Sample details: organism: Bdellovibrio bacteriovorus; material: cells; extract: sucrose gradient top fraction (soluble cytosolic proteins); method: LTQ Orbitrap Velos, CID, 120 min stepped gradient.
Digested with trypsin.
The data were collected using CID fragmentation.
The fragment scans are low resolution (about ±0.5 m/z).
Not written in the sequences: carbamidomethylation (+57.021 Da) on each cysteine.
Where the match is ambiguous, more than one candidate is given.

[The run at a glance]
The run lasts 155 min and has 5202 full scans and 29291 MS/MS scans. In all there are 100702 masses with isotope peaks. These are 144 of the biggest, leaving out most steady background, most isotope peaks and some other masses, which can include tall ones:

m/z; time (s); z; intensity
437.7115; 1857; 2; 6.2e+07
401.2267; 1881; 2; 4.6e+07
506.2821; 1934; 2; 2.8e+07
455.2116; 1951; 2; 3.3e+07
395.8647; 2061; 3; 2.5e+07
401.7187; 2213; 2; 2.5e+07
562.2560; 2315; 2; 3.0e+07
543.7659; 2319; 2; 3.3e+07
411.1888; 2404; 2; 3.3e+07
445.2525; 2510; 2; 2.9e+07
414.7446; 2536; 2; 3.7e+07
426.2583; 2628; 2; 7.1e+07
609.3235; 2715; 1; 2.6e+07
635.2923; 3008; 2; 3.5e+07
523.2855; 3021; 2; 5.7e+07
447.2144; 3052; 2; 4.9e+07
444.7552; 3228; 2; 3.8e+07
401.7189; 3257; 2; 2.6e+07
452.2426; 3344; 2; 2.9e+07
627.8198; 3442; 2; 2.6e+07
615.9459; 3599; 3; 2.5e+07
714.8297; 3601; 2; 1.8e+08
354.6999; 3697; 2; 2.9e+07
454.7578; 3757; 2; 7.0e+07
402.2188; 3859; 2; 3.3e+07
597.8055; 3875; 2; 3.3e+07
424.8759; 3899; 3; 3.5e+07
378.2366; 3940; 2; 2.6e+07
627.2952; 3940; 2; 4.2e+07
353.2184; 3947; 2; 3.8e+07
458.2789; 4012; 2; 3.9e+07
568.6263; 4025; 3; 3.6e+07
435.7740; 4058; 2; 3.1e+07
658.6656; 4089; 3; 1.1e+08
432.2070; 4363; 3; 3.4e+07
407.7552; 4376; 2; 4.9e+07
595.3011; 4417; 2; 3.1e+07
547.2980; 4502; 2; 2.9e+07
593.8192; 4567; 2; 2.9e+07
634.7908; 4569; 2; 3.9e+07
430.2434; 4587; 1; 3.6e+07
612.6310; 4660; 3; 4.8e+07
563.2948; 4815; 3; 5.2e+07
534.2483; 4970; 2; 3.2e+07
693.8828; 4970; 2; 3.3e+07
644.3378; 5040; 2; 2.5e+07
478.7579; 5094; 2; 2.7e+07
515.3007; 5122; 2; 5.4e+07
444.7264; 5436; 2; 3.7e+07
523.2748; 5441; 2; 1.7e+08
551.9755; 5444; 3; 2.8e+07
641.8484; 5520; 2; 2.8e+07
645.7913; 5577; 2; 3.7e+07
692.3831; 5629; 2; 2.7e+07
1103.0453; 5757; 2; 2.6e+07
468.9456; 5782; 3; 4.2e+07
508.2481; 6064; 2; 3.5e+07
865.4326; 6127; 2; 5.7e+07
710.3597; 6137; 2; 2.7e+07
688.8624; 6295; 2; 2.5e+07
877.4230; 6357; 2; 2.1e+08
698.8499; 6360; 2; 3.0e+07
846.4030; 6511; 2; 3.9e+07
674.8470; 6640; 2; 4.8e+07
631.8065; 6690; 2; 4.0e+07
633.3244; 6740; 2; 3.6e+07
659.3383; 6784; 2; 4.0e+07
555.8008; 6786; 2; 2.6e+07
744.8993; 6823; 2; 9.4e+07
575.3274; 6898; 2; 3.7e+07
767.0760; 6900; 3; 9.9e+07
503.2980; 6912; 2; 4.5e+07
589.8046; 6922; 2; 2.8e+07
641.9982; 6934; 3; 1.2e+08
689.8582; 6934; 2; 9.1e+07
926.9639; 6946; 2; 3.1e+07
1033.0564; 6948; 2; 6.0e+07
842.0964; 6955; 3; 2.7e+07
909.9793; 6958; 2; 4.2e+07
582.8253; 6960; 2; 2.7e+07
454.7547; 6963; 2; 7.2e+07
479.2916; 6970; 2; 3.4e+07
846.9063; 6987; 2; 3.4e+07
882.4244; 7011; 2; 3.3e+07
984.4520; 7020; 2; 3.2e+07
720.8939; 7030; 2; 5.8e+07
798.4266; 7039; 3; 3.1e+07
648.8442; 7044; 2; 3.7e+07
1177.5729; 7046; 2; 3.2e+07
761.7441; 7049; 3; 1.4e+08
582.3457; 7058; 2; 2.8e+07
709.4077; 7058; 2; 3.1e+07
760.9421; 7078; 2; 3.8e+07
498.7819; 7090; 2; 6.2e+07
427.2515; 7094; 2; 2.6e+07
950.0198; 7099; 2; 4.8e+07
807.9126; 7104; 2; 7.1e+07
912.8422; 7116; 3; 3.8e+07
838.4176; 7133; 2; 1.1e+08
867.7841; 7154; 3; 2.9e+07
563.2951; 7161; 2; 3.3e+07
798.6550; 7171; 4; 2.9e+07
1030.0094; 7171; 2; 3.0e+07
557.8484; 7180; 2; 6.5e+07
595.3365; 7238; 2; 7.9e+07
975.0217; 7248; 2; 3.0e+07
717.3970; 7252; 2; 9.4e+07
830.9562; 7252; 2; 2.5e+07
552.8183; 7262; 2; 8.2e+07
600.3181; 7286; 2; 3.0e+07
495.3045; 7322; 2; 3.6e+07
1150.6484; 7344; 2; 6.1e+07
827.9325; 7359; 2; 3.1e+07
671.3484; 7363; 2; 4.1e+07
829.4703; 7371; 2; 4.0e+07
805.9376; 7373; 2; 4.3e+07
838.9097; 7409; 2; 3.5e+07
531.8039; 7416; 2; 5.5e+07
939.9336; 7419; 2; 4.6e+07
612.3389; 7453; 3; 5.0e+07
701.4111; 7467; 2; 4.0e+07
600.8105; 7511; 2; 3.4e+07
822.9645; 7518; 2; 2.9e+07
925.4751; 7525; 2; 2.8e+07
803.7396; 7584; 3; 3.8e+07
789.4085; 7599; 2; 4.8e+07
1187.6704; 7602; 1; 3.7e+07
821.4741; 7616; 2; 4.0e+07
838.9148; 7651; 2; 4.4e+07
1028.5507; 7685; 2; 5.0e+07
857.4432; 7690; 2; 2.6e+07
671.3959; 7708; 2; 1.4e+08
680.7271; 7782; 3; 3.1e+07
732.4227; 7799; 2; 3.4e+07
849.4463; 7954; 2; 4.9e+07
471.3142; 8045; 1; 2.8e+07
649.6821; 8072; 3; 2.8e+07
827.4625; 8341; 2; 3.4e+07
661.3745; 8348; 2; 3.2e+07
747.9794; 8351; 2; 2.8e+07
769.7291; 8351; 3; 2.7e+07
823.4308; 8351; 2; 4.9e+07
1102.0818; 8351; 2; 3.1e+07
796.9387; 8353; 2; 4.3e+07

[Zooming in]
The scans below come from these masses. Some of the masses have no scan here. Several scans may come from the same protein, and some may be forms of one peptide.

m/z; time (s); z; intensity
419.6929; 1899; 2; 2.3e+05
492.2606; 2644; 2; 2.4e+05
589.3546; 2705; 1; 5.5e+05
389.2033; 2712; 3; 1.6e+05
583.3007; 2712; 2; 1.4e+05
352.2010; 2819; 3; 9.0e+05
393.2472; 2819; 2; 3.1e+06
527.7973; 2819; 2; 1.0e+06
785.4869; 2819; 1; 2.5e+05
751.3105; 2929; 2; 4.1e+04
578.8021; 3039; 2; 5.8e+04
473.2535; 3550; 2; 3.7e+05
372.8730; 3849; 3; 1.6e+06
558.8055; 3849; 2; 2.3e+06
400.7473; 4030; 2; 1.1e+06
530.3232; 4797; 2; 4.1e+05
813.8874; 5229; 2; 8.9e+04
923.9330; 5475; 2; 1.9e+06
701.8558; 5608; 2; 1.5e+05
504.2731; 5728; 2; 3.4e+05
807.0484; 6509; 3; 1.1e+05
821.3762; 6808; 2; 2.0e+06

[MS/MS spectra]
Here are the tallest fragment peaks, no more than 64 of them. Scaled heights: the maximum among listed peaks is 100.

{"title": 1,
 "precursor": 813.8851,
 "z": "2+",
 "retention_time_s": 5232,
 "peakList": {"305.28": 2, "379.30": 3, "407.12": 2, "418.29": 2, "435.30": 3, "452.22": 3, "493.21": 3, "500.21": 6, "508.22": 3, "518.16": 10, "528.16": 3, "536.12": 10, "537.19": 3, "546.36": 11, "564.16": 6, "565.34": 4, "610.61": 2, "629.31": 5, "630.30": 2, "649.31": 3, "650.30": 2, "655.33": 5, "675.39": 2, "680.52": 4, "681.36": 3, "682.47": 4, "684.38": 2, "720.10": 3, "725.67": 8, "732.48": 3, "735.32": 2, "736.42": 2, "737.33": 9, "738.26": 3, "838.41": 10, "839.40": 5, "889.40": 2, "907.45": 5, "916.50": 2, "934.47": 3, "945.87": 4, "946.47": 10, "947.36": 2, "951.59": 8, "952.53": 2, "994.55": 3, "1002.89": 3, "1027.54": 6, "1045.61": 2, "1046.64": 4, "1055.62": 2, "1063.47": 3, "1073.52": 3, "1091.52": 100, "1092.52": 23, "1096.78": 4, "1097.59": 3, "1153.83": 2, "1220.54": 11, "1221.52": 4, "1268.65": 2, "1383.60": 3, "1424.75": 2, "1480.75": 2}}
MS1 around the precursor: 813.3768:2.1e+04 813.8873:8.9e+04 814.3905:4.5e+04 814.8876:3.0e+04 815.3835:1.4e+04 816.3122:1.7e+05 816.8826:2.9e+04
Candidates: {"TTGFEPSTLEAM(ox)AQK": "secure"}
What each peak is: 407.12 = b_4 | 493.21 = y_4 | 508.22 = a_5 | 518.16 = b_5-H2O | 536.12 = b_5 | 537.19 = b_5 M+1 | 546.36 = y_10++ | 564.16 = y_5 | 684.38 = y_12++ | 889.40 = y_8-H2O | 907.45 = y_8 | 916.50 = b_9-H2O | 934.47 = b_9 | 994.55 = y_9 | 1063.47 = b_10 | 1073.52 = y_10-H2O | 1091.52 = y_10 | 1092.52 = y_10 M+1 | 1220.54 = y_11 | 1221.52 = y_11 M+1 | 1424.75 = y_13 | 1480.75 = b_14

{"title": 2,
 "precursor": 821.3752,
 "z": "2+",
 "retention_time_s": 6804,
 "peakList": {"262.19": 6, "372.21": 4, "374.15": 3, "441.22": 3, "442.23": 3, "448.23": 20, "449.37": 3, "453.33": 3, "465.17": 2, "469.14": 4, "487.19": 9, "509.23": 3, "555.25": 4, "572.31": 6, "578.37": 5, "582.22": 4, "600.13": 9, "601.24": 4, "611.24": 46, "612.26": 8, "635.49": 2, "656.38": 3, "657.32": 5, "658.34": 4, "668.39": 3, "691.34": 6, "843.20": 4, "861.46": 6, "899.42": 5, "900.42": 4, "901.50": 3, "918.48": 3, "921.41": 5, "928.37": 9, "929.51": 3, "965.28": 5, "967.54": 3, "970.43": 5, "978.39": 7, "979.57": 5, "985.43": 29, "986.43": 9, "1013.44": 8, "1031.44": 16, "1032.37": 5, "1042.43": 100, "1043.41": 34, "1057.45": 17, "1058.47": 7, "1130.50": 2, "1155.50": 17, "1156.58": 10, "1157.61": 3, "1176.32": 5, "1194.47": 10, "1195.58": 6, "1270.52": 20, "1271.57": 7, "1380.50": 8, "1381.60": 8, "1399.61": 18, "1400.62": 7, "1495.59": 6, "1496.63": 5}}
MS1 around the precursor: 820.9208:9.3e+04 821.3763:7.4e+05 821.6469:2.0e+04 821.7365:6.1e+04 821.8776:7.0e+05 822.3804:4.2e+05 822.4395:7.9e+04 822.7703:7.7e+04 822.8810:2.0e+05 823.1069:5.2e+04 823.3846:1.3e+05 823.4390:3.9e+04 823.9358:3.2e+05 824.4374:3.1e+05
Candidates: {"IEEDLGGM(ox)GLYWDK": "secure"}
What each peak is: 262.19 = y_2 | 372.21 = b_3 | 448.23 = y_3 | 449.37 = y_3 M+1 | 469.14 = b_4-H2O | 487.19 = b_4 | 572.31 = a_5 | 578.37 = y_10++ | 582.22 = b_5-H2O | 600.13 = b_5 | 601.24 = b_5 M+1 | 611.24 = y_4 | 612.26 = y_4 M+1 | 657.32 = b_6 | 861.46 = b_8 | 918.48 = b_9 | 928.37 = y_7 | 929.51 = y_7 M+1 | 967.54 = y_8-H2O | 985.43 = y_8 | 986.43 = y_8 M+1 | 1013.44 = b_10-H2O | 1031.44 = b_10 | 1032.37 = b_10 M+1 | 1042.43 = y_9 | 1043.41 = y_9 M+1 | 1155.50 = y_10 | 1156.58 = y_10 M+1 | 1194.47 = b_11 | 1195.58 = b_11 M+1 | 1270.52 = y_11 | 1271.57 = y_11 M+1 | 1380.50 = b_12 | 1399.61 = y_12 | 1400.62 = y_12 M+1 | 1495.59 = b_13 | 1496.63 = b_13 M+1

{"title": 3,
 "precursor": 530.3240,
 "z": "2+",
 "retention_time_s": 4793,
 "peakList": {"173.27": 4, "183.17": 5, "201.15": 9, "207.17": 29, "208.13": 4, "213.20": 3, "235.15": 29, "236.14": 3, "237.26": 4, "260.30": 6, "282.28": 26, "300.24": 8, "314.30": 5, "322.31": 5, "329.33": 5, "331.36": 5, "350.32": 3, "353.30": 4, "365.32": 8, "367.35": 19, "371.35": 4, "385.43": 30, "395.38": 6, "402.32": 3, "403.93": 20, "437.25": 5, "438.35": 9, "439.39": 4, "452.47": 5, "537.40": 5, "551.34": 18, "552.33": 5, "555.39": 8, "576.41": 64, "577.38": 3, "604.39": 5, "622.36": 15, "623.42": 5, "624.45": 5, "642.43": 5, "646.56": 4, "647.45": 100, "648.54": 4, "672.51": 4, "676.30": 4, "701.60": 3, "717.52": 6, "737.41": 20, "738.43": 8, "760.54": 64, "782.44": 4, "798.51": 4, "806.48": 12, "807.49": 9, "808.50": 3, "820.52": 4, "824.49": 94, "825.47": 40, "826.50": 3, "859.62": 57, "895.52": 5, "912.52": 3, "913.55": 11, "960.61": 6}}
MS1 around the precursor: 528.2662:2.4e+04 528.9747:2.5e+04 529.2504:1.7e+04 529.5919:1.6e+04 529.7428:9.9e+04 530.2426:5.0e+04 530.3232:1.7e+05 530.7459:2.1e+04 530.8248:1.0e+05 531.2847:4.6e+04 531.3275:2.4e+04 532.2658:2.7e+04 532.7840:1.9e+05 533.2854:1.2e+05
Candidates: {"VTVLAASSALK": "secure"}
What each peak is: 183.17 = b_2-H2O | 201.15 = b_2 | 260.30 = y_2 | 282.28 = b_3-H2O | 300.24 = b_3 | 314.30 = y_3-NH3 | 331.36 = y_3 | 395.38 = b_4-H2O | 537.40 = b_6-H2O | 555.39 = b_6 | 576.41 = y_6 | 577.38 = y_6 M+1 | 624.45 = b_7-H2O | 642.43 = b_7 | 647.45 = y_7 | 648.54 = y_7 M+1 | 760.54 = y_8 | 782.44 = b_9-H2O | 859.62 = y_9 | 895.52 = b_10-H2O | 913.55 = b_10 | 960.61 = y_10

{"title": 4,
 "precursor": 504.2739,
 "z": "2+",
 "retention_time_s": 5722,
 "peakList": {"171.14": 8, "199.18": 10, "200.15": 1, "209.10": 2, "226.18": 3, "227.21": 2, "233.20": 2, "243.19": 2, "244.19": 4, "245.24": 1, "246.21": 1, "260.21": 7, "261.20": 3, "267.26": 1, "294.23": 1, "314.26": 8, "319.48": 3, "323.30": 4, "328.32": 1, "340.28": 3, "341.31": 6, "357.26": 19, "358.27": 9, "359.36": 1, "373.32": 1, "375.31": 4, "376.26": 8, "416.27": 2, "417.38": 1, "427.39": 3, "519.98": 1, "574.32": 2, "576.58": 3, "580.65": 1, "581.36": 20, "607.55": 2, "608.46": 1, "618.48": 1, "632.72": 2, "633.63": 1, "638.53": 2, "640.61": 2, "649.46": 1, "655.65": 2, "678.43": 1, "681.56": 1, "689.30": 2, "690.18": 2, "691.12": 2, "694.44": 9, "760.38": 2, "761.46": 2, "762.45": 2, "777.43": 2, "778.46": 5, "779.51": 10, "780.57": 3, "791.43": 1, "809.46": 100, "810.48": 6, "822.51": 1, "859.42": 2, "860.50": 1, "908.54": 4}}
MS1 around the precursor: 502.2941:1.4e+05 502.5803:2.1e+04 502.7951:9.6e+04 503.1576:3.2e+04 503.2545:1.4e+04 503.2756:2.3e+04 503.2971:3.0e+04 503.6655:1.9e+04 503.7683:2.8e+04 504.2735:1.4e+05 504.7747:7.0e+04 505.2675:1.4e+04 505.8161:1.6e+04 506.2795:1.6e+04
Candidates: {"VVDLFDTAK": "secure"}
What each peak is: 171.14 = a_2 | 199.18 = b_2 | 314.26 = b_3 | 427.39 = b_4 | 581.36 = y_5 | 694.44 = y_6 | 809.46 = y_7 | 810.48 = y_7 M+1 | 908.54 = y_8

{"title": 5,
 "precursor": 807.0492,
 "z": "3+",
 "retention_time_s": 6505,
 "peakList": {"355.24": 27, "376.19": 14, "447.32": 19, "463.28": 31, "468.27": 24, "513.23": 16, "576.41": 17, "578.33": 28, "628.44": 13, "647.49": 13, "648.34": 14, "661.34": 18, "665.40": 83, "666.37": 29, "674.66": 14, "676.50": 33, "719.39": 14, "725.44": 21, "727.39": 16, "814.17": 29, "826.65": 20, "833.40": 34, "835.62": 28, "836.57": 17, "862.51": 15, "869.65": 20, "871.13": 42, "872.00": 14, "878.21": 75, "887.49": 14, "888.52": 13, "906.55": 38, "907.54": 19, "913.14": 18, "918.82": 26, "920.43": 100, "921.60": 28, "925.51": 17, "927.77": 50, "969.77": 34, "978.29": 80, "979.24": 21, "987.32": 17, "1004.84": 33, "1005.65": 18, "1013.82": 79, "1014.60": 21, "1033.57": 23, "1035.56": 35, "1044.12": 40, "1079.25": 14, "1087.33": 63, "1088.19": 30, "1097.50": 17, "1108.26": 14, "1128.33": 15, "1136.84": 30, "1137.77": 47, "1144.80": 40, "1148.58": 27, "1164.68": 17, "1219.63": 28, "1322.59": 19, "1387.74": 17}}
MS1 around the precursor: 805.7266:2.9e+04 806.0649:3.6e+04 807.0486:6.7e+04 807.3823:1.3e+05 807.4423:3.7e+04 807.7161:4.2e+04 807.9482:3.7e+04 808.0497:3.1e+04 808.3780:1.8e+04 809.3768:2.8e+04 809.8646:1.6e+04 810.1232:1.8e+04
Candidates: {"MDM(ox)ATLAHPISAEELQSMNSVK": "uncertain", "M(ox)DMATLAHPISAEELQSMNSVK": "uncertain"}
Too few site-determining ions to place the modification firmly.
What each peak is for the first candidate: 376.19 = b_3-H2O | 447.32 = y_4 | 578.33 = y_5 | 628.44 = b_12++ | 648.34 = y_6-NH3 | 661.34 = b_6-H2O | 665.40 = y_6 | 666.37 = y_6 M+1 | 676.50 = y_19+++ | 814.17 = b_15++ | 826.65 = y_15-H2O++ | 835.62 = y_15++ | 871.13 = y_16++ | 878.21 = b_16++ | 887.49 = b_8 | 906.55 = y_8 | 907.54 = y_8 M+1 | 927.77 = y_17++ | 978.29 = y_18++ | 987.32 = b_18++ | 1013.82 = y_19++ | 1035.56 = y_9 | 1044.12 = b_19++ | 1087.33 = y_20++ | 1097.50 = b_10 | 1144.80 = y_21++ | 1164.68 = y_10 | 1322.59 = y_12

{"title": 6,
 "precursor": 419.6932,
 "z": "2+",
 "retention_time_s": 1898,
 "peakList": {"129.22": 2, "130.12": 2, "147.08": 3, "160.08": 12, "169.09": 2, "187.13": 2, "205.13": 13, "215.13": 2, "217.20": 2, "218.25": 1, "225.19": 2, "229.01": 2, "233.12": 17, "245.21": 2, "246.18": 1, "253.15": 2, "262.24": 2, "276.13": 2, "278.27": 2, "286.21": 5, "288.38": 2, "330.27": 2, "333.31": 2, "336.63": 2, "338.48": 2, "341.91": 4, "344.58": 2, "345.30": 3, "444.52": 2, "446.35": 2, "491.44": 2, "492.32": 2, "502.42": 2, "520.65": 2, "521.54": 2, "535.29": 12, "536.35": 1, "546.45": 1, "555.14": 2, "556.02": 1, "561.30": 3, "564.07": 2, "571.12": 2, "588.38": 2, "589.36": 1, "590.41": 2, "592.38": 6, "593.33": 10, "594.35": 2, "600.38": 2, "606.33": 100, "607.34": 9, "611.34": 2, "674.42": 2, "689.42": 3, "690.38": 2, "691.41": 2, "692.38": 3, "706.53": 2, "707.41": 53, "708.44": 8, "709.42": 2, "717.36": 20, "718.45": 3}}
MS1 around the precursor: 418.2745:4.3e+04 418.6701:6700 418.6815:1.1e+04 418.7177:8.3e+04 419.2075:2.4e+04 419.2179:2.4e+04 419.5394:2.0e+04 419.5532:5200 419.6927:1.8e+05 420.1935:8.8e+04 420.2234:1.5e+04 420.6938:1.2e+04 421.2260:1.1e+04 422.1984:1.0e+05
Candidates: {"MTAEQMK": "secure"}
What each peak is: 130.12 = y_1-NH3 | 147.08 = y_1 | 205.13 = a_2 | 215.13 = b_2-H2O | 233.12 = b_2 | 276.13 = a_3 | 278.27 = y_2 | 286.21 = b_3-H2O | 535.29 = y_4 | 536.35 = y_4 M+1 | 561.30 = b_5 | 588.38 = y_5-H2O | 606.33 = y_5 | 607.34 = y_5 M+1 | 689.42 = y_6-H2O | 692.38 = b_6 | 707.41 = y_6 | 708.44 = y_6 M+1

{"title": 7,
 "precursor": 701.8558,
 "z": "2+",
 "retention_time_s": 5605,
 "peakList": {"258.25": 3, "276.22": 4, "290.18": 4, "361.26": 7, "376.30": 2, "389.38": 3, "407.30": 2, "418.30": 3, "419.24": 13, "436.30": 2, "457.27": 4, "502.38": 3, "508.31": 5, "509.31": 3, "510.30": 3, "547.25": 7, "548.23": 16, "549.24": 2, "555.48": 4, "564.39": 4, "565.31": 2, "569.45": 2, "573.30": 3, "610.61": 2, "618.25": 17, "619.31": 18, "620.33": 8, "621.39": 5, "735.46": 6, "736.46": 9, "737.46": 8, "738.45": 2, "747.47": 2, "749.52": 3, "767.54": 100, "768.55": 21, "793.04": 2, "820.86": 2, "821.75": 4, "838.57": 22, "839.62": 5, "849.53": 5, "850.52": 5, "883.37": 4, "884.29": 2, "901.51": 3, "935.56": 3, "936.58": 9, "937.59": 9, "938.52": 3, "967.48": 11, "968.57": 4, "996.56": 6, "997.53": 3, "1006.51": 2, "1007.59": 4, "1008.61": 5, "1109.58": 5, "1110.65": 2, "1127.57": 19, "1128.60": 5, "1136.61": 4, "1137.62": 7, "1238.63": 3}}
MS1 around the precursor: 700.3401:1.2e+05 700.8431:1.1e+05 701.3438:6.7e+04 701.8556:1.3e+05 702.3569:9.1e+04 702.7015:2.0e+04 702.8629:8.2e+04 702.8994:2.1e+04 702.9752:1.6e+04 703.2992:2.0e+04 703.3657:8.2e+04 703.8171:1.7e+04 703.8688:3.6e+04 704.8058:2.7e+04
Candidates: {"QFCEAPPALIEK": "secure"}
What each peak is: 389.38 = y_3 | 418.30 = b_3-H2O | 419.24 = b_3-NH3 | 436.30 = b_3 | 502.38 = y_4 | 547.25 = b_4-H2O | 548.23 = b_4-NH3 | 549.24 = b_4-NH3 M+1 | 573.30 = y_5 | 618.25 = b_5-H2O | 619.31 = b_5-NH3 | 620.33 = b_5-NH3 M+1 | 749.52 = y_7-H2O | 767.54 = y_7 | 768.55 = y_7 M+1 | 838.57 = y_8 | 839.62 = y_8 M+1 | 883.37 = b_8-H2O | 901.51 = b_8 | 967.48 = y_9 | 968.57 = y_9 M+1 | 996.56 = b_9-H2O | 1127.57 = y_10 or b_10 | 1238.63 = b_11-H2O

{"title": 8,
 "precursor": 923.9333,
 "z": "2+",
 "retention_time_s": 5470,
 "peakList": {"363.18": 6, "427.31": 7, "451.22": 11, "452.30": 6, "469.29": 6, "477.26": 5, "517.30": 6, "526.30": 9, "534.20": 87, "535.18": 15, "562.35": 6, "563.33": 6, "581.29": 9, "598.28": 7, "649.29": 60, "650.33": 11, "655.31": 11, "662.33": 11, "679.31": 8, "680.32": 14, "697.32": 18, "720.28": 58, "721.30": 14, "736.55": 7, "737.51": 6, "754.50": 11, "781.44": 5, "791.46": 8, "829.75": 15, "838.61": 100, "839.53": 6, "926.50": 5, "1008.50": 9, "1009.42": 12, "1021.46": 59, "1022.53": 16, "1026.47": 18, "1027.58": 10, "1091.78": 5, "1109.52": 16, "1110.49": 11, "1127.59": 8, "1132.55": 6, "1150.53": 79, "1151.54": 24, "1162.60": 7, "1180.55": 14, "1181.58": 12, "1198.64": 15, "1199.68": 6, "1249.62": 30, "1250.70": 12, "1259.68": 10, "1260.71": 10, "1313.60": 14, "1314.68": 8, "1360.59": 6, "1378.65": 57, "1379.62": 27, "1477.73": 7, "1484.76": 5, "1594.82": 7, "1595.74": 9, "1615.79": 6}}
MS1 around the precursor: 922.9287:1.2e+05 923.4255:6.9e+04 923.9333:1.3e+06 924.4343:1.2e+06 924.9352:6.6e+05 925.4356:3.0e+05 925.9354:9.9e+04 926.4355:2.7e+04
Candidates: {"GNPTVEVEVTTADGNMGR": "secure"}
What each peak is: 363.18 = y_3 | 451.22 = b_5-H2O | 469.29 = b_5 | 477.26 = y_4 | 517.30 = y_5-NH3 | 534.20 = y_5 | 535.18 = y_5 M+1 | 581.29 = b_6-NH3 | 598.28 = b_6 | 649.29 = y_6 | 650.33 = y_6 M+1 | 679.31 = b_7-H2O | 680.32 = b_7-NH3 | 697.32 = b_7 | 720.28 = y_7 | 721.30 = y_7 M+1 | 838.61 = y_16++ | 1008.50 = b_10-H2O | 1009.42 = b_10-NH3 | 1021.46 = y_10 | 1022.53 = y_10 M+1 | 1026.47 = b_10 | 1027.58 = b_10 M+1 | 1109.52 = b_11-H2O | 1127.59 = b_11 | 1132.55 = y_11-H2O | 1150.53 = y_11 | 1151.54 = y_11 M+1 | 1180.55 = b_12-H2O | 1198.64 = b_12 | 1199.68 = b_12 M+1 | 1249.62 = y_12 | 1250.70 = y_12 M+1 | 1313.60 = b_13 | 1314.68 = b_13 M+1 | 1360.59 = y_13-H2O | 1378.65 = y_13 | 1379.62 = y_13 M+1 | 1477.73 = y_14 | 1484.76 = b_15 | 1615.79 = b_16

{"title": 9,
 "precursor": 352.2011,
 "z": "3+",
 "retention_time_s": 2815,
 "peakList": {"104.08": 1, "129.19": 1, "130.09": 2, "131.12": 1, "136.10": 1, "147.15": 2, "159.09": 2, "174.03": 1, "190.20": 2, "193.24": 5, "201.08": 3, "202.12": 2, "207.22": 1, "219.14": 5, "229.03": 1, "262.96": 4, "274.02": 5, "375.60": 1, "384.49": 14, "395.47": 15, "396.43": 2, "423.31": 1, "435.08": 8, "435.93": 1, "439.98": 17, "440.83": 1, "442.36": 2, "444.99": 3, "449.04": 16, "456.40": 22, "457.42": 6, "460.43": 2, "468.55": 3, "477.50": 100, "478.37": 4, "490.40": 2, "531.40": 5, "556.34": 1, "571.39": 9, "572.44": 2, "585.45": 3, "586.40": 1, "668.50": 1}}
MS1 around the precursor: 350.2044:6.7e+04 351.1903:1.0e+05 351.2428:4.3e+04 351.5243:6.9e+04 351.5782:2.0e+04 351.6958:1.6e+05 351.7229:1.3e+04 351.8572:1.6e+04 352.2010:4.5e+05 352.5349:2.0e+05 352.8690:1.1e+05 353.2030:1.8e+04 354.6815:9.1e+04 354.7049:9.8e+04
Candidates: {"TGEVHALSIK": "secure"}
What each peak is: 147.15 = y_1 | 159.09 = b_2 | 384.49 = y_7++ | 439.98 = y_8-H2O++ | 449.04 = y_8++ | 460.43 = y_4 | 477.50 = y_9++ | 531.40 = y_5

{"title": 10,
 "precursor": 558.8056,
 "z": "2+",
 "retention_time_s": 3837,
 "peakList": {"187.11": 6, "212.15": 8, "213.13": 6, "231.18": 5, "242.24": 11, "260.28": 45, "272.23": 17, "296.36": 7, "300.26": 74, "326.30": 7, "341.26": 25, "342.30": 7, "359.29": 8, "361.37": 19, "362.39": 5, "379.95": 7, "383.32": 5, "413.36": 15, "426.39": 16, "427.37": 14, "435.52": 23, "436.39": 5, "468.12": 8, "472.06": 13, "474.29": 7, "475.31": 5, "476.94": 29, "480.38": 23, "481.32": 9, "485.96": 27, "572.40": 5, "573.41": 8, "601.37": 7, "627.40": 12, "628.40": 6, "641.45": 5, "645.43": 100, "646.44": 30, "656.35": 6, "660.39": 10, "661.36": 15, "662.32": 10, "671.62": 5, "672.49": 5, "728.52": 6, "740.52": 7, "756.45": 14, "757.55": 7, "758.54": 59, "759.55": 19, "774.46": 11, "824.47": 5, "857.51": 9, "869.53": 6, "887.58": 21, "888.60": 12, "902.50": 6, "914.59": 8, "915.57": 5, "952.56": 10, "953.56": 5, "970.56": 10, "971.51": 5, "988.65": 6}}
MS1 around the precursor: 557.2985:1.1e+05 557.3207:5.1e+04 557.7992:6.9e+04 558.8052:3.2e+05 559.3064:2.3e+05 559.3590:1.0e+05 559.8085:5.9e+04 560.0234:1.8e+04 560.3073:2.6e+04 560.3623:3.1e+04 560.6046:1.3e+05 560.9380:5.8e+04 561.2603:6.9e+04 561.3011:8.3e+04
Candidates: {"AGTEIFHTLK": "secure"}
What each peak is: 212.15 = b_3-H2O | 242.24 = y_2-H2O | 260.28 = y_2 | 341.26 = b_4-H2O | 359.29 = b_4 | 361.37 = y_3 | 362.39 = y_3 M+1 | 379.95 = y_6++ | 480.38 = y_4-H2O | 485.96 = b_9++ or y_8-H2O++ | 601.37 = b_6-H2O | 627.40 = y_5-H2O | 645.43 = y_5 | 646.44 = y_5 M+1 | 728.52 = a_7 | 740.52 = y_6-H2O | 756.45 = b_7 | 757.55 = b_7 M+1 | 758.54 = y_6 | 759.55 = y_6 M+1 | 857.51 = b_8 | 869.53 = y_7-H2O | 887.58 = y_7 | 888.60 = y_7 M+1 | 952.56 = b_9-H2O | 953.56 = b_9-H2O M+1 | 970.56 = b_9 | 988.65 = y_8

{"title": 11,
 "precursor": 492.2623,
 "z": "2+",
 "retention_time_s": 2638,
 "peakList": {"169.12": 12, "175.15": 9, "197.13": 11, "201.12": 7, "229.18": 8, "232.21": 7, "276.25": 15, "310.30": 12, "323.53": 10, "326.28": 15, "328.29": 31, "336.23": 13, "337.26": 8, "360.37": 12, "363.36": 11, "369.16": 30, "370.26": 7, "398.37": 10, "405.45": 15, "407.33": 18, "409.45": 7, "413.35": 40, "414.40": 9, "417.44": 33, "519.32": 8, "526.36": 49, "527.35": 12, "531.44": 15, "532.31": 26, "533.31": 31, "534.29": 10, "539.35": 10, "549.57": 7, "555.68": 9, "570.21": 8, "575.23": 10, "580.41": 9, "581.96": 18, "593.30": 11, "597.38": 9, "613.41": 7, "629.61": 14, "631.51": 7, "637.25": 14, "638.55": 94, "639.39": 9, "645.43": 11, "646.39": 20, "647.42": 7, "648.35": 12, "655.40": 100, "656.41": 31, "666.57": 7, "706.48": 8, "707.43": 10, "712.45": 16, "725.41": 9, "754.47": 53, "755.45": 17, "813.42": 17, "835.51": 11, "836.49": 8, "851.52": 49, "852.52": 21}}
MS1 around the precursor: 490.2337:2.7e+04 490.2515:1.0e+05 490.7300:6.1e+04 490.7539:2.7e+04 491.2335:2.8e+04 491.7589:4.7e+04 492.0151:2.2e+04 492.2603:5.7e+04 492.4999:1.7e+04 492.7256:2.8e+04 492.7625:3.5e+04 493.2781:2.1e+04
Candidates: unidentified

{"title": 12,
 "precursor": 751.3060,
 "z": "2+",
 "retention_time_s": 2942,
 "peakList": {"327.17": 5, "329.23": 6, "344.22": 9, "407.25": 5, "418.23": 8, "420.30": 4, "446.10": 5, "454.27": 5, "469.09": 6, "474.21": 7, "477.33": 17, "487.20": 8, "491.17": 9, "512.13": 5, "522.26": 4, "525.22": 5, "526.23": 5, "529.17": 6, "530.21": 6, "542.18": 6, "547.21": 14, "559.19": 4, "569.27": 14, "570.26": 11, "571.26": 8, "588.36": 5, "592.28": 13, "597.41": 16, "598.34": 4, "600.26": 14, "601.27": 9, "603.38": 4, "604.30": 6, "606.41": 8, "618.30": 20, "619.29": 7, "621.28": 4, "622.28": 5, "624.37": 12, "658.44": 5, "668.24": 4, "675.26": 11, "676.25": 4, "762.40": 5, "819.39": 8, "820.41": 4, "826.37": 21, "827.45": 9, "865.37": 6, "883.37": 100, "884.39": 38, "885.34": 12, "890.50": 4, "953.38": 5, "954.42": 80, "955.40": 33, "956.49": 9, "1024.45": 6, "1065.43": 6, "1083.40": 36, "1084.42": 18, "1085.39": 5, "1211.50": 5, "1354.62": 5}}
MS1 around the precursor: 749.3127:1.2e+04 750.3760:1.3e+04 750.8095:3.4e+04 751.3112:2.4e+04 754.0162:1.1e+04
Candidates: {"MSAQEAGSM(ox)DGCLK at M+1": "secure"}
What each peak is: 418.23 = b_4 | 420.30 = y_3 | 477.33 = y_4 | 529.17 = b_5-H2O | 547.21 = b_5 | 592.28 = y_5 | 597.41 = y_11-H2O++ | 600.26 = b_6-H2O | 606.41 = y_11++ | 618.30 = b_6 | 619.29 = b_6 M+1 | 675.26 = b_7 | 676.25 = b_7 M+1 | 762.40 = b_8 | 826.37 = y_7 | 827.45 = y_7 M+1 | 865.37 = y_8-H2O | 883.37 = y_8 | 884.39 = y_8 M+1 | 954.42 = y_9 | 955.40 = y_9 M+1 | 1024.45 = b_10 | 1065.43 = y_10-H2O | 1083.40 = y_10 | 1084.42 = y_10 M+1 | 1211.50 = y_11 | 1354.62 = b_13

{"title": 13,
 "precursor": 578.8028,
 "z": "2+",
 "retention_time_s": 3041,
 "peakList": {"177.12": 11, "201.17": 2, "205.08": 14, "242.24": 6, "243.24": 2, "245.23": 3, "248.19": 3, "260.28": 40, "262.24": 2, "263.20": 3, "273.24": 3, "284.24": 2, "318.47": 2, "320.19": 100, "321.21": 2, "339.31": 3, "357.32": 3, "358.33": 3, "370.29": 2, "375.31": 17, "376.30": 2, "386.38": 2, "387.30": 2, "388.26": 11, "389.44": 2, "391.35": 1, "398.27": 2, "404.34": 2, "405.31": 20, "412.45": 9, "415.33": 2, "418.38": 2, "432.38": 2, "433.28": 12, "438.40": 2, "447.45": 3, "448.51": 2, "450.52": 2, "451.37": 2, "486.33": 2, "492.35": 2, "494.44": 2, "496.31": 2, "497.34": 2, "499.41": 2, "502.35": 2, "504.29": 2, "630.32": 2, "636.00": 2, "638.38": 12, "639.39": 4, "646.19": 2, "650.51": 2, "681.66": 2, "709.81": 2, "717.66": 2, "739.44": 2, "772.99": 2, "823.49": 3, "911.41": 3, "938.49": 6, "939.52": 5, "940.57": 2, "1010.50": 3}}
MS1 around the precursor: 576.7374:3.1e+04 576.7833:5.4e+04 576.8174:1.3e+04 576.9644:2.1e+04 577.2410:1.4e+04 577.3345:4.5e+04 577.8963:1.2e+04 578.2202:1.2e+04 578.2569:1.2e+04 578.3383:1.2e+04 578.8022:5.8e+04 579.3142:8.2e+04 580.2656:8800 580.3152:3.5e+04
Candidates: unknown

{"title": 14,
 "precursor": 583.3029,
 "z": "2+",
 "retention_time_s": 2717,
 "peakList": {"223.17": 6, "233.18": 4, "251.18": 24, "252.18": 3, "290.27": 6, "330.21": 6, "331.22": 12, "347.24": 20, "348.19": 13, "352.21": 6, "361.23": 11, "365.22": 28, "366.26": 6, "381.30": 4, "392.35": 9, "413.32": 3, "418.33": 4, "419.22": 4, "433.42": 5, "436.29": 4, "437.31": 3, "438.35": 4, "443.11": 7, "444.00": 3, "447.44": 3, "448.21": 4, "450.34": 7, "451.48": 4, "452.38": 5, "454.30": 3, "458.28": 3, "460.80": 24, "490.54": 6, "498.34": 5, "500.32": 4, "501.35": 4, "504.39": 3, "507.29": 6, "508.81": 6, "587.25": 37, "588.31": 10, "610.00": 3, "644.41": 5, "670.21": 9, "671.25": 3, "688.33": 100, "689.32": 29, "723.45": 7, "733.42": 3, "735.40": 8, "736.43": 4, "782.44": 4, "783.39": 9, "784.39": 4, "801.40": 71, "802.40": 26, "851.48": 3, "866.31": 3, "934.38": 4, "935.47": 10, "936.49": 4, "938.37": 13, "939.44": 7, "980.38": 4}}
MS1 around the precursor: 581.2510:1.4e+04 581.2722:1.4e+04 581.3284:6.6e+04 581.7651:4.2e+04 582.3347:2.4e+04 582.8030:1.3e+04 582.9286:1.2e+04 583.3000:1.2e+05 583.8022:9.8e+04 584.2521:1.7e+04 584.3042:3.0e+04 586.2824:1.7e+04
Candidates: {"NLHLTPEGER": "probable"}
What each peak is: 347.24 = b_3-H2O | 361.23 = y_3 | 365.22 = b_3 | 366.26 = b_3 M+1 | 392.35 = y_7-H2O++ | 450.34 = a_4 | 460.80 = y_8-H2O++ | 587.25 = y_5 | 588.31 = y_5 M+1 | 688.33 = y_6 | 689.32 = y_6 M+1 | 783.39 = y_7-H2O | 801.40 = y_7 | 802.40 = y_7 M+1 | 938.37 = y_8 | 939.44 = y_8 M+1

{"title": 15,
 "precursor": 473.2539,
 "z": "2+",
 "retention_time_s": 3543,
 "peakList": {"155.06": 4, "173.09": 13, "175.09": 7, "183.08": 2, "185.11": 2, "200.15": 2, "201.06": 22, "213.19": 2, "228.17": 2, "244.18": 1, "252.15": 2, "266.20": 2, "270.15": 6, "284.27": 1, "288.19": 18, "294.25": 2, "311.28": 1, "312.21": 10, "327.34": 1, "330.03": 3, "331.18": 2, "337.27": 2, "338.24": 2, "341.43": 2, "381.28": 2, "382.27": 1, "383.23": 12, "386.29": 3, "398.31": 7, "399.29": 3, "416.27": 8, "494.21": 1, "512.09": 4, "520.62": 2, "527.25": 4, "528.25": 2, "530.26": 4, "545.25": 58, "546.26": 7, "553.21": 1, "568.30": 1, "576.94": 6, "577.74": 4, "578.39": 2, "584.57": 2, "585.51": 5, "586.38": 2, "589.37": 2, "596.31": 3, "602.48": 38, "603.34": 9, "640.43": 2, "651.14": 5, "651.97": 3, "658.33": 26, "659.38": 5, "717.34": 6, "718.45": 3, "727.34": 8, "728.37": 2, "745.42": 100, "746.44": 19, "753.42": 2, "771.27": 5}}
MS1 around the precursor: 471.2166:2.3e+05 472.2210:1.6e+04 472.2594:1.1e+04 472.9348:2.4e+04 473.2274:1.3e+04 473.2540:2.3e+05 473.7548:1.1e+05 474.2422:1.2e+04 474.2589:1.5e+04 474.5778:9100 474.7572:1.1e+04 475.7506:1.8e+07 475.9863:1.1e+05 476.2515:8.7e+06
Candidates: {"AESLEQLR": "secure"}
What each peak is: 173.09 = a_2 | 175.09 = y_1 | 183.08 = b_2-H2O | 201.06 = b_2 | 288.19 = y_2 or b_3 | 383.23 = b_4-H2O | 398.31 = y_3-H2O | 416.27 = y_3 | 527.25 = y_4-H2O | 530.26 = b_5 | 545.25 = y_4 | 546.26 = y_4 M+1 | 658.33 = y_5 or b_6 | 727.34 = y_6-H2O | 745.42 = y_6 | 746.44 = y_6 M+1 | 753.42 = b_7-H2O

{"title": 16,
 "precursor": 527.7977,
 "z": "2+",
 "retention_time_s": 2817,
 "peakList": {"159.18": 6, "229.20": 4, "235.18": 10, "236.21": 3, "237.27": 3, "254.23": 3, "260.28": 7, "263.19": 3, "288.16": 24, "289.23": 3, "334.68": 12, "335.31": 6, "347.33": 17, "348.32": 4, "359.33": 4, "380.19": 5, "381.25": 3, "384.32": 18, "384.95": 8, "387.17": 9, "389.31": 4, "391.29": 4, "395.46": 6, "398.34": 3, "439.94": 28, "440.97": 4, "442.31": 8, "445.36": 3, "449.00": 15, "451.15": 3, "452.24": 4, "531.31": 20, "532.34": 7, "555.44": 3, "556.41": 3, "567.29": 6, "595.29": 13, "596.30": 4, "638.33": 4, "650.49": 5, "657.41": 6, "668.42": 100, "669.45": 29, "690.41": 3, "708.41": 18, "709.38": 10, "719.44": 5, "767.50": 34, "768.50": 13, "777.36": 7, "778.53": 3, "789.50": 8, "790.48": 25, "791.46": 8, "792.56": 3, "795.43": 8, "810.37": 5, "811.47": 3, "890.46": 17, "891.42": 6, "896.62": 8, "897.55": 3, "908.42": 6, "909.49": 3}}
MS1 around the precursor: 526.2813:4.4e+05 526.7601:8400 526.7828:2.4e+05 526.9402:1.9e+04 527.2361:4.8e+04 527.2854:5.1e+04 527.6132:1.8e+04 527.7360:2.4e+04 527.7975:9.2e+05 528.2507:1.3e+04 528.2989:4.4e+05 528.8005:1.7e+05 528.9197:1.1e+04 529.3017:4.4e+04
Same neutral mass as scan 9, in a different charge state and at about the same time. Recurring here: that scan's b_2, y_5, y_7++ and y_8++.
Candidates: {"TGEVHALSIK": "secure"}
What each peak is: 159.18 = b_2 | 288.16 = b_3 | 334.68 = y_6++ | 347.33 = y_3 | 384.32 = y_7++ | 387.17 = b_4 | 439.94 = y_8-H2O++ | 442.31 = y_4-H2O | 449.00 = y_8++ | 531.31 = y_5 | 532.34 = y_5 M+1 | 567.29 = a_6 | 595.29 = b_6 | 596.30 = b_6 M+1 | 650.49 = y_6-H2O | 668.42 = y_6 | 669.45 = y_6 M+1 | 690.41 = b_7-H2O | 708.41 = b_7 | 709.38 = b_7 M+1 | 767.50 = y_7 | 768.50 = y_7 M+1 | 777.36 = b_8-H2O | 778.53 = b_8-H2O M+1 | 795.43 = b_8 | 890.46 = b_9-H2O | 891.42 = b_9-H2O M+1 | 896.62 = y_8 | 897.55 = y_8 M+1 | 908.42 = b_9 | 909.49 = b_9 M+1

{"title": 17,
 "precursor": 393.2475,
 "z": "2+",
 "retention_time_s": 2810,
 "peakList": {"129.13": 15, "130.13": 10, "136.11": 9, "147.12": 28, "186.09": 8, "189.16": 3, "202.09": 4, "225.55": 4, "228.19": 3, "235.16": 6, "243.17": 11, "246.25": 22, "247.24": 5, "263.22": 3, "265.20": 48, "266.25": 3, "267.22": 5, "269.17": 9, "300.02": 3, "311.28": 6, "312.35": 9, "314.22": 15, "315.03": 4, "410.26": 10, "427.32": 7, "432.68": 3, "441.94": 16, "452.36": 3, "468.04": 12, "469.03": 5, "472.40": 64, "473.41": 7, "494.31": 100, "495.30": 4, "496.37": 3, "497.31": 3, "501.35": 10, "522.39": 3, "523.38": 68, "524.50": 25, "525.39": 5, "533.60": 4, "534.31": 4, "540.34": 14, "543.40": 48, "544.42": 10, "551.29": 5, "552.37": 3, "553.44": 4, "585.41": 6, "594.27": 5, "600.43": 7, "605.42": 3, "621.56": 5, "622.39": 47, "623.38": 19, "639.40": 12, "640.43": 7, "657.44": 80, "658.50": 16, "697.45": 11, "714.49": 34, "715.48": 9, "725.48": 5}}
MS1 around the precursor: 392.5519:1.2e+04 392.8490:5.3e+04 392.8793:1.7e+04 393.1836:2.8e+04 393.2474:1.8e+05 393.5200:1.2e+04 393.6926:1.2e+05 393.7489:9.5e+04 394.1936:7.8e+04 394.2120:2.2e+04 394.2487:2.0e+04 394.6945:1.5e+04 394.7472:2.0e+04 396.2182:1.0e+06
Candidates: {"AGNALLVK": "secure"}
What each peak is: 129.13 = b_2 | 147.12 = y_1 | 228.19 = y_2-H2O | 243.17 = b_3 | 246.25 = y_2 | 314.22 = b_4 | 410.26 = b_5-NH3 | 427.32 = b_5 | 472.40 = y_4 | 473.41 = y_4 M+1 | 522.39 = b_6-H2O | 540.34 = b_6 | 543.40 = y_5 | 544.42 = y_5 M+1 | 622.39 = b_7-NH3 | 623.38 = b_7-NH3 M+1 | 639.40 = b_7 | 657.44 = y_6 | 658.50 = y_6 M+1 | 697.45 = y_7-NH3 | 714.49 = y_7 | 715.48 = y_7 M+1

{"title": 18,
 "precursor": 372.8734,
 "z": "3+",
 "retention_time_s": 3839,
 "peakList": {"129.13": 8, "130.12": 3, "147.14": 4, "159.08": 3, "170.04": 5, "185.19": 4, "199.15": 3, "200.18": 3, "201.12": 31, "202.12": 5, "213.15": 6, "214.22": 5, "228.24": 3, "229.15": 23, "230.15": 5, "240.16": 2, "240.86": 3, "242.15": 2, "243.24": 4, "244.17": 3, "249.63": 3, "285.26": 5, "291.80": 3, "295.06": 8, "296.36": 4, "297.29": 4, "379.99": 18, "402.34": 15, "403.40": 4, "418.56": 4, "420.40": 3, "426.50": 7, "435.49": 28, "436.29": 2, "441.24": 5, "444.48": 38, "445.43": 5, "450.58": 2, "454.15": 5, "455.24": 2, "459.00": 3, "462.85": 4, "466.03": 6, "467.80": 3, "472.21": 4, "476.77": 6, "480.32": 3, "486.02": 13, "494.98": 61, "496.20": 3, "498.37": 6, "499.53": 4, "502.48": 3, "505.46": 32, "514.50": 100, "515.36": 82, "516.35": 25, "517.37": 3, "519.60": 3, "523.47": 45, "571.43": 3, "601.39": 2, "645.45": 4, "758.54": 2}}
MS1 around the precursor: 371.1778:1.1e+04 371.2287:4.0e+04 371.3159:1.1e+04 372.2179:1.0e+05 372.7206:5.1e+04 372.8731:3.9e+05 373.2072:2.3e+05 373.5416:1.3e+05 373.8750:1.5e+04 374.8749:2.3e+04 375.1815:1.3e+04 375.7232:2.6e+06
The same neutral mass as scan 10, in a different charge state and at about the same time. Recurring here: that scan's y_5, y_6 and y_6++.
Candidates: {"AGTEIFHTLK": "secure"}
What each peak is: 147.14 = y_1 | 379.99 = y_6++ | 435.49 = y_7-H2O++ | 444.48 = y_7++ | 472.21 = b_5 | 486.02 = b_9++ or y_8-H2O++ | 494.98 = y_8++ | 498.37 = y_4 | 514.50 = y_9-H2O++ | 523.47 = y_9++ | 645.45 = y_5 | 758.54 = y_6

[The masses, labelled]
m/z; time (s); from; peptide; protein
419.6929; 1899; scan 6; MTAEQMK; BolA family transcriptional regulator (Q6MJ96)
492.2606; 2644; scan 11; unlabelled; -
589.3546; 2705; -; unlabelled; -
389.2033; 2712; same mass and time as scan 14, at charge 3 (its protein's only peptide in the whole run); NLHLTPEGER; Transcriptional regulator, LysR family (Q6MHC9) (rests on one peptide)
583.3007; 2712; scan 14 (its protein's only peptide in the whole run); NLHLTPEGER; Transcriptional regulator, LysR family (Q6MHC9) (rests on one peptide)
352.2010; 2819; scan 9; TGEVHALSIK; BolA family transcriptional regulator (Q6MJ96)
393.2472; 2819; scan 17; AGNALLVK; eno
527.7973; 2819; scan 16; TGEVHALSIK; BolA family transcriptional regulator (Q6MJ96)
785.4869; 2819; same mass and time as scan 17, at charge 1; AGNALLVK; eno
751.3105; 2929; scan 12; MSAQEAGSM(ox)DGCLK at M+1; kdsB
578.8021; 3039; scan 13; unlabelled; -
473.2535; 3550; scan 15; AESLEQLR; kdsB
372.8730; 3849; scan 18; AGTEIFHTLK; eno
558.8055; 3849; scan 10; AGTEIFHTLK; eno
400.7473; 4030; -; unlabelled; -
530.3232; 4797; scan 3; VTVLAASSALK; capM1
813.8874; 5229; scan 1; TTGFEPSTLEAM(ox)AQK; capM1
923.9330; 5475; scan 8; GNPTVEVEVTTADGNMGR; eno
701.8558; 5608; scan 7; QFCEAPPALIEK; kdsB
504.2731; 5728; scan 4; VVDLFDTAK; capM1
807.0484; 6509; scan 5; MDM(ox)ATLAHPISAEELQSMNSVK (site uncertain); kdsB
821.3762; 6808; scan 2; IEEDLGGM(ox)GLYWDK; eno

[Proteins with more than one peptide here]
- Scans 1, 3 and 4: 3 peptides of Putative glycosyltransferase (capM1, Q6MPX6). These scans cover residues 46-56, 318-332 and 389-397 of its 419 residues.
- Scans 2, 8, 10, 17 and 18: 4 peptides of Enolase (eno, Q6MPQ2). These scans cover residues 17-34, 181-190, 328-335 and 405-418 of its 422 residues.
- Scans 5, 7, 12 and 15: 4 peptides of 3-deoxy-manno-octulosonate cytidylyltransferase (kdsB, Q6MPP1). These scans cover residues 120-141, 163-176 and 190-209 of its 247 residues.
- Scans 6, 9 and 16: 2 peptides of BolA family transcriptional regulator (Bd2886, Q6MJ96). These scans cover residues 1-7 and 62-71 of its 76 residues.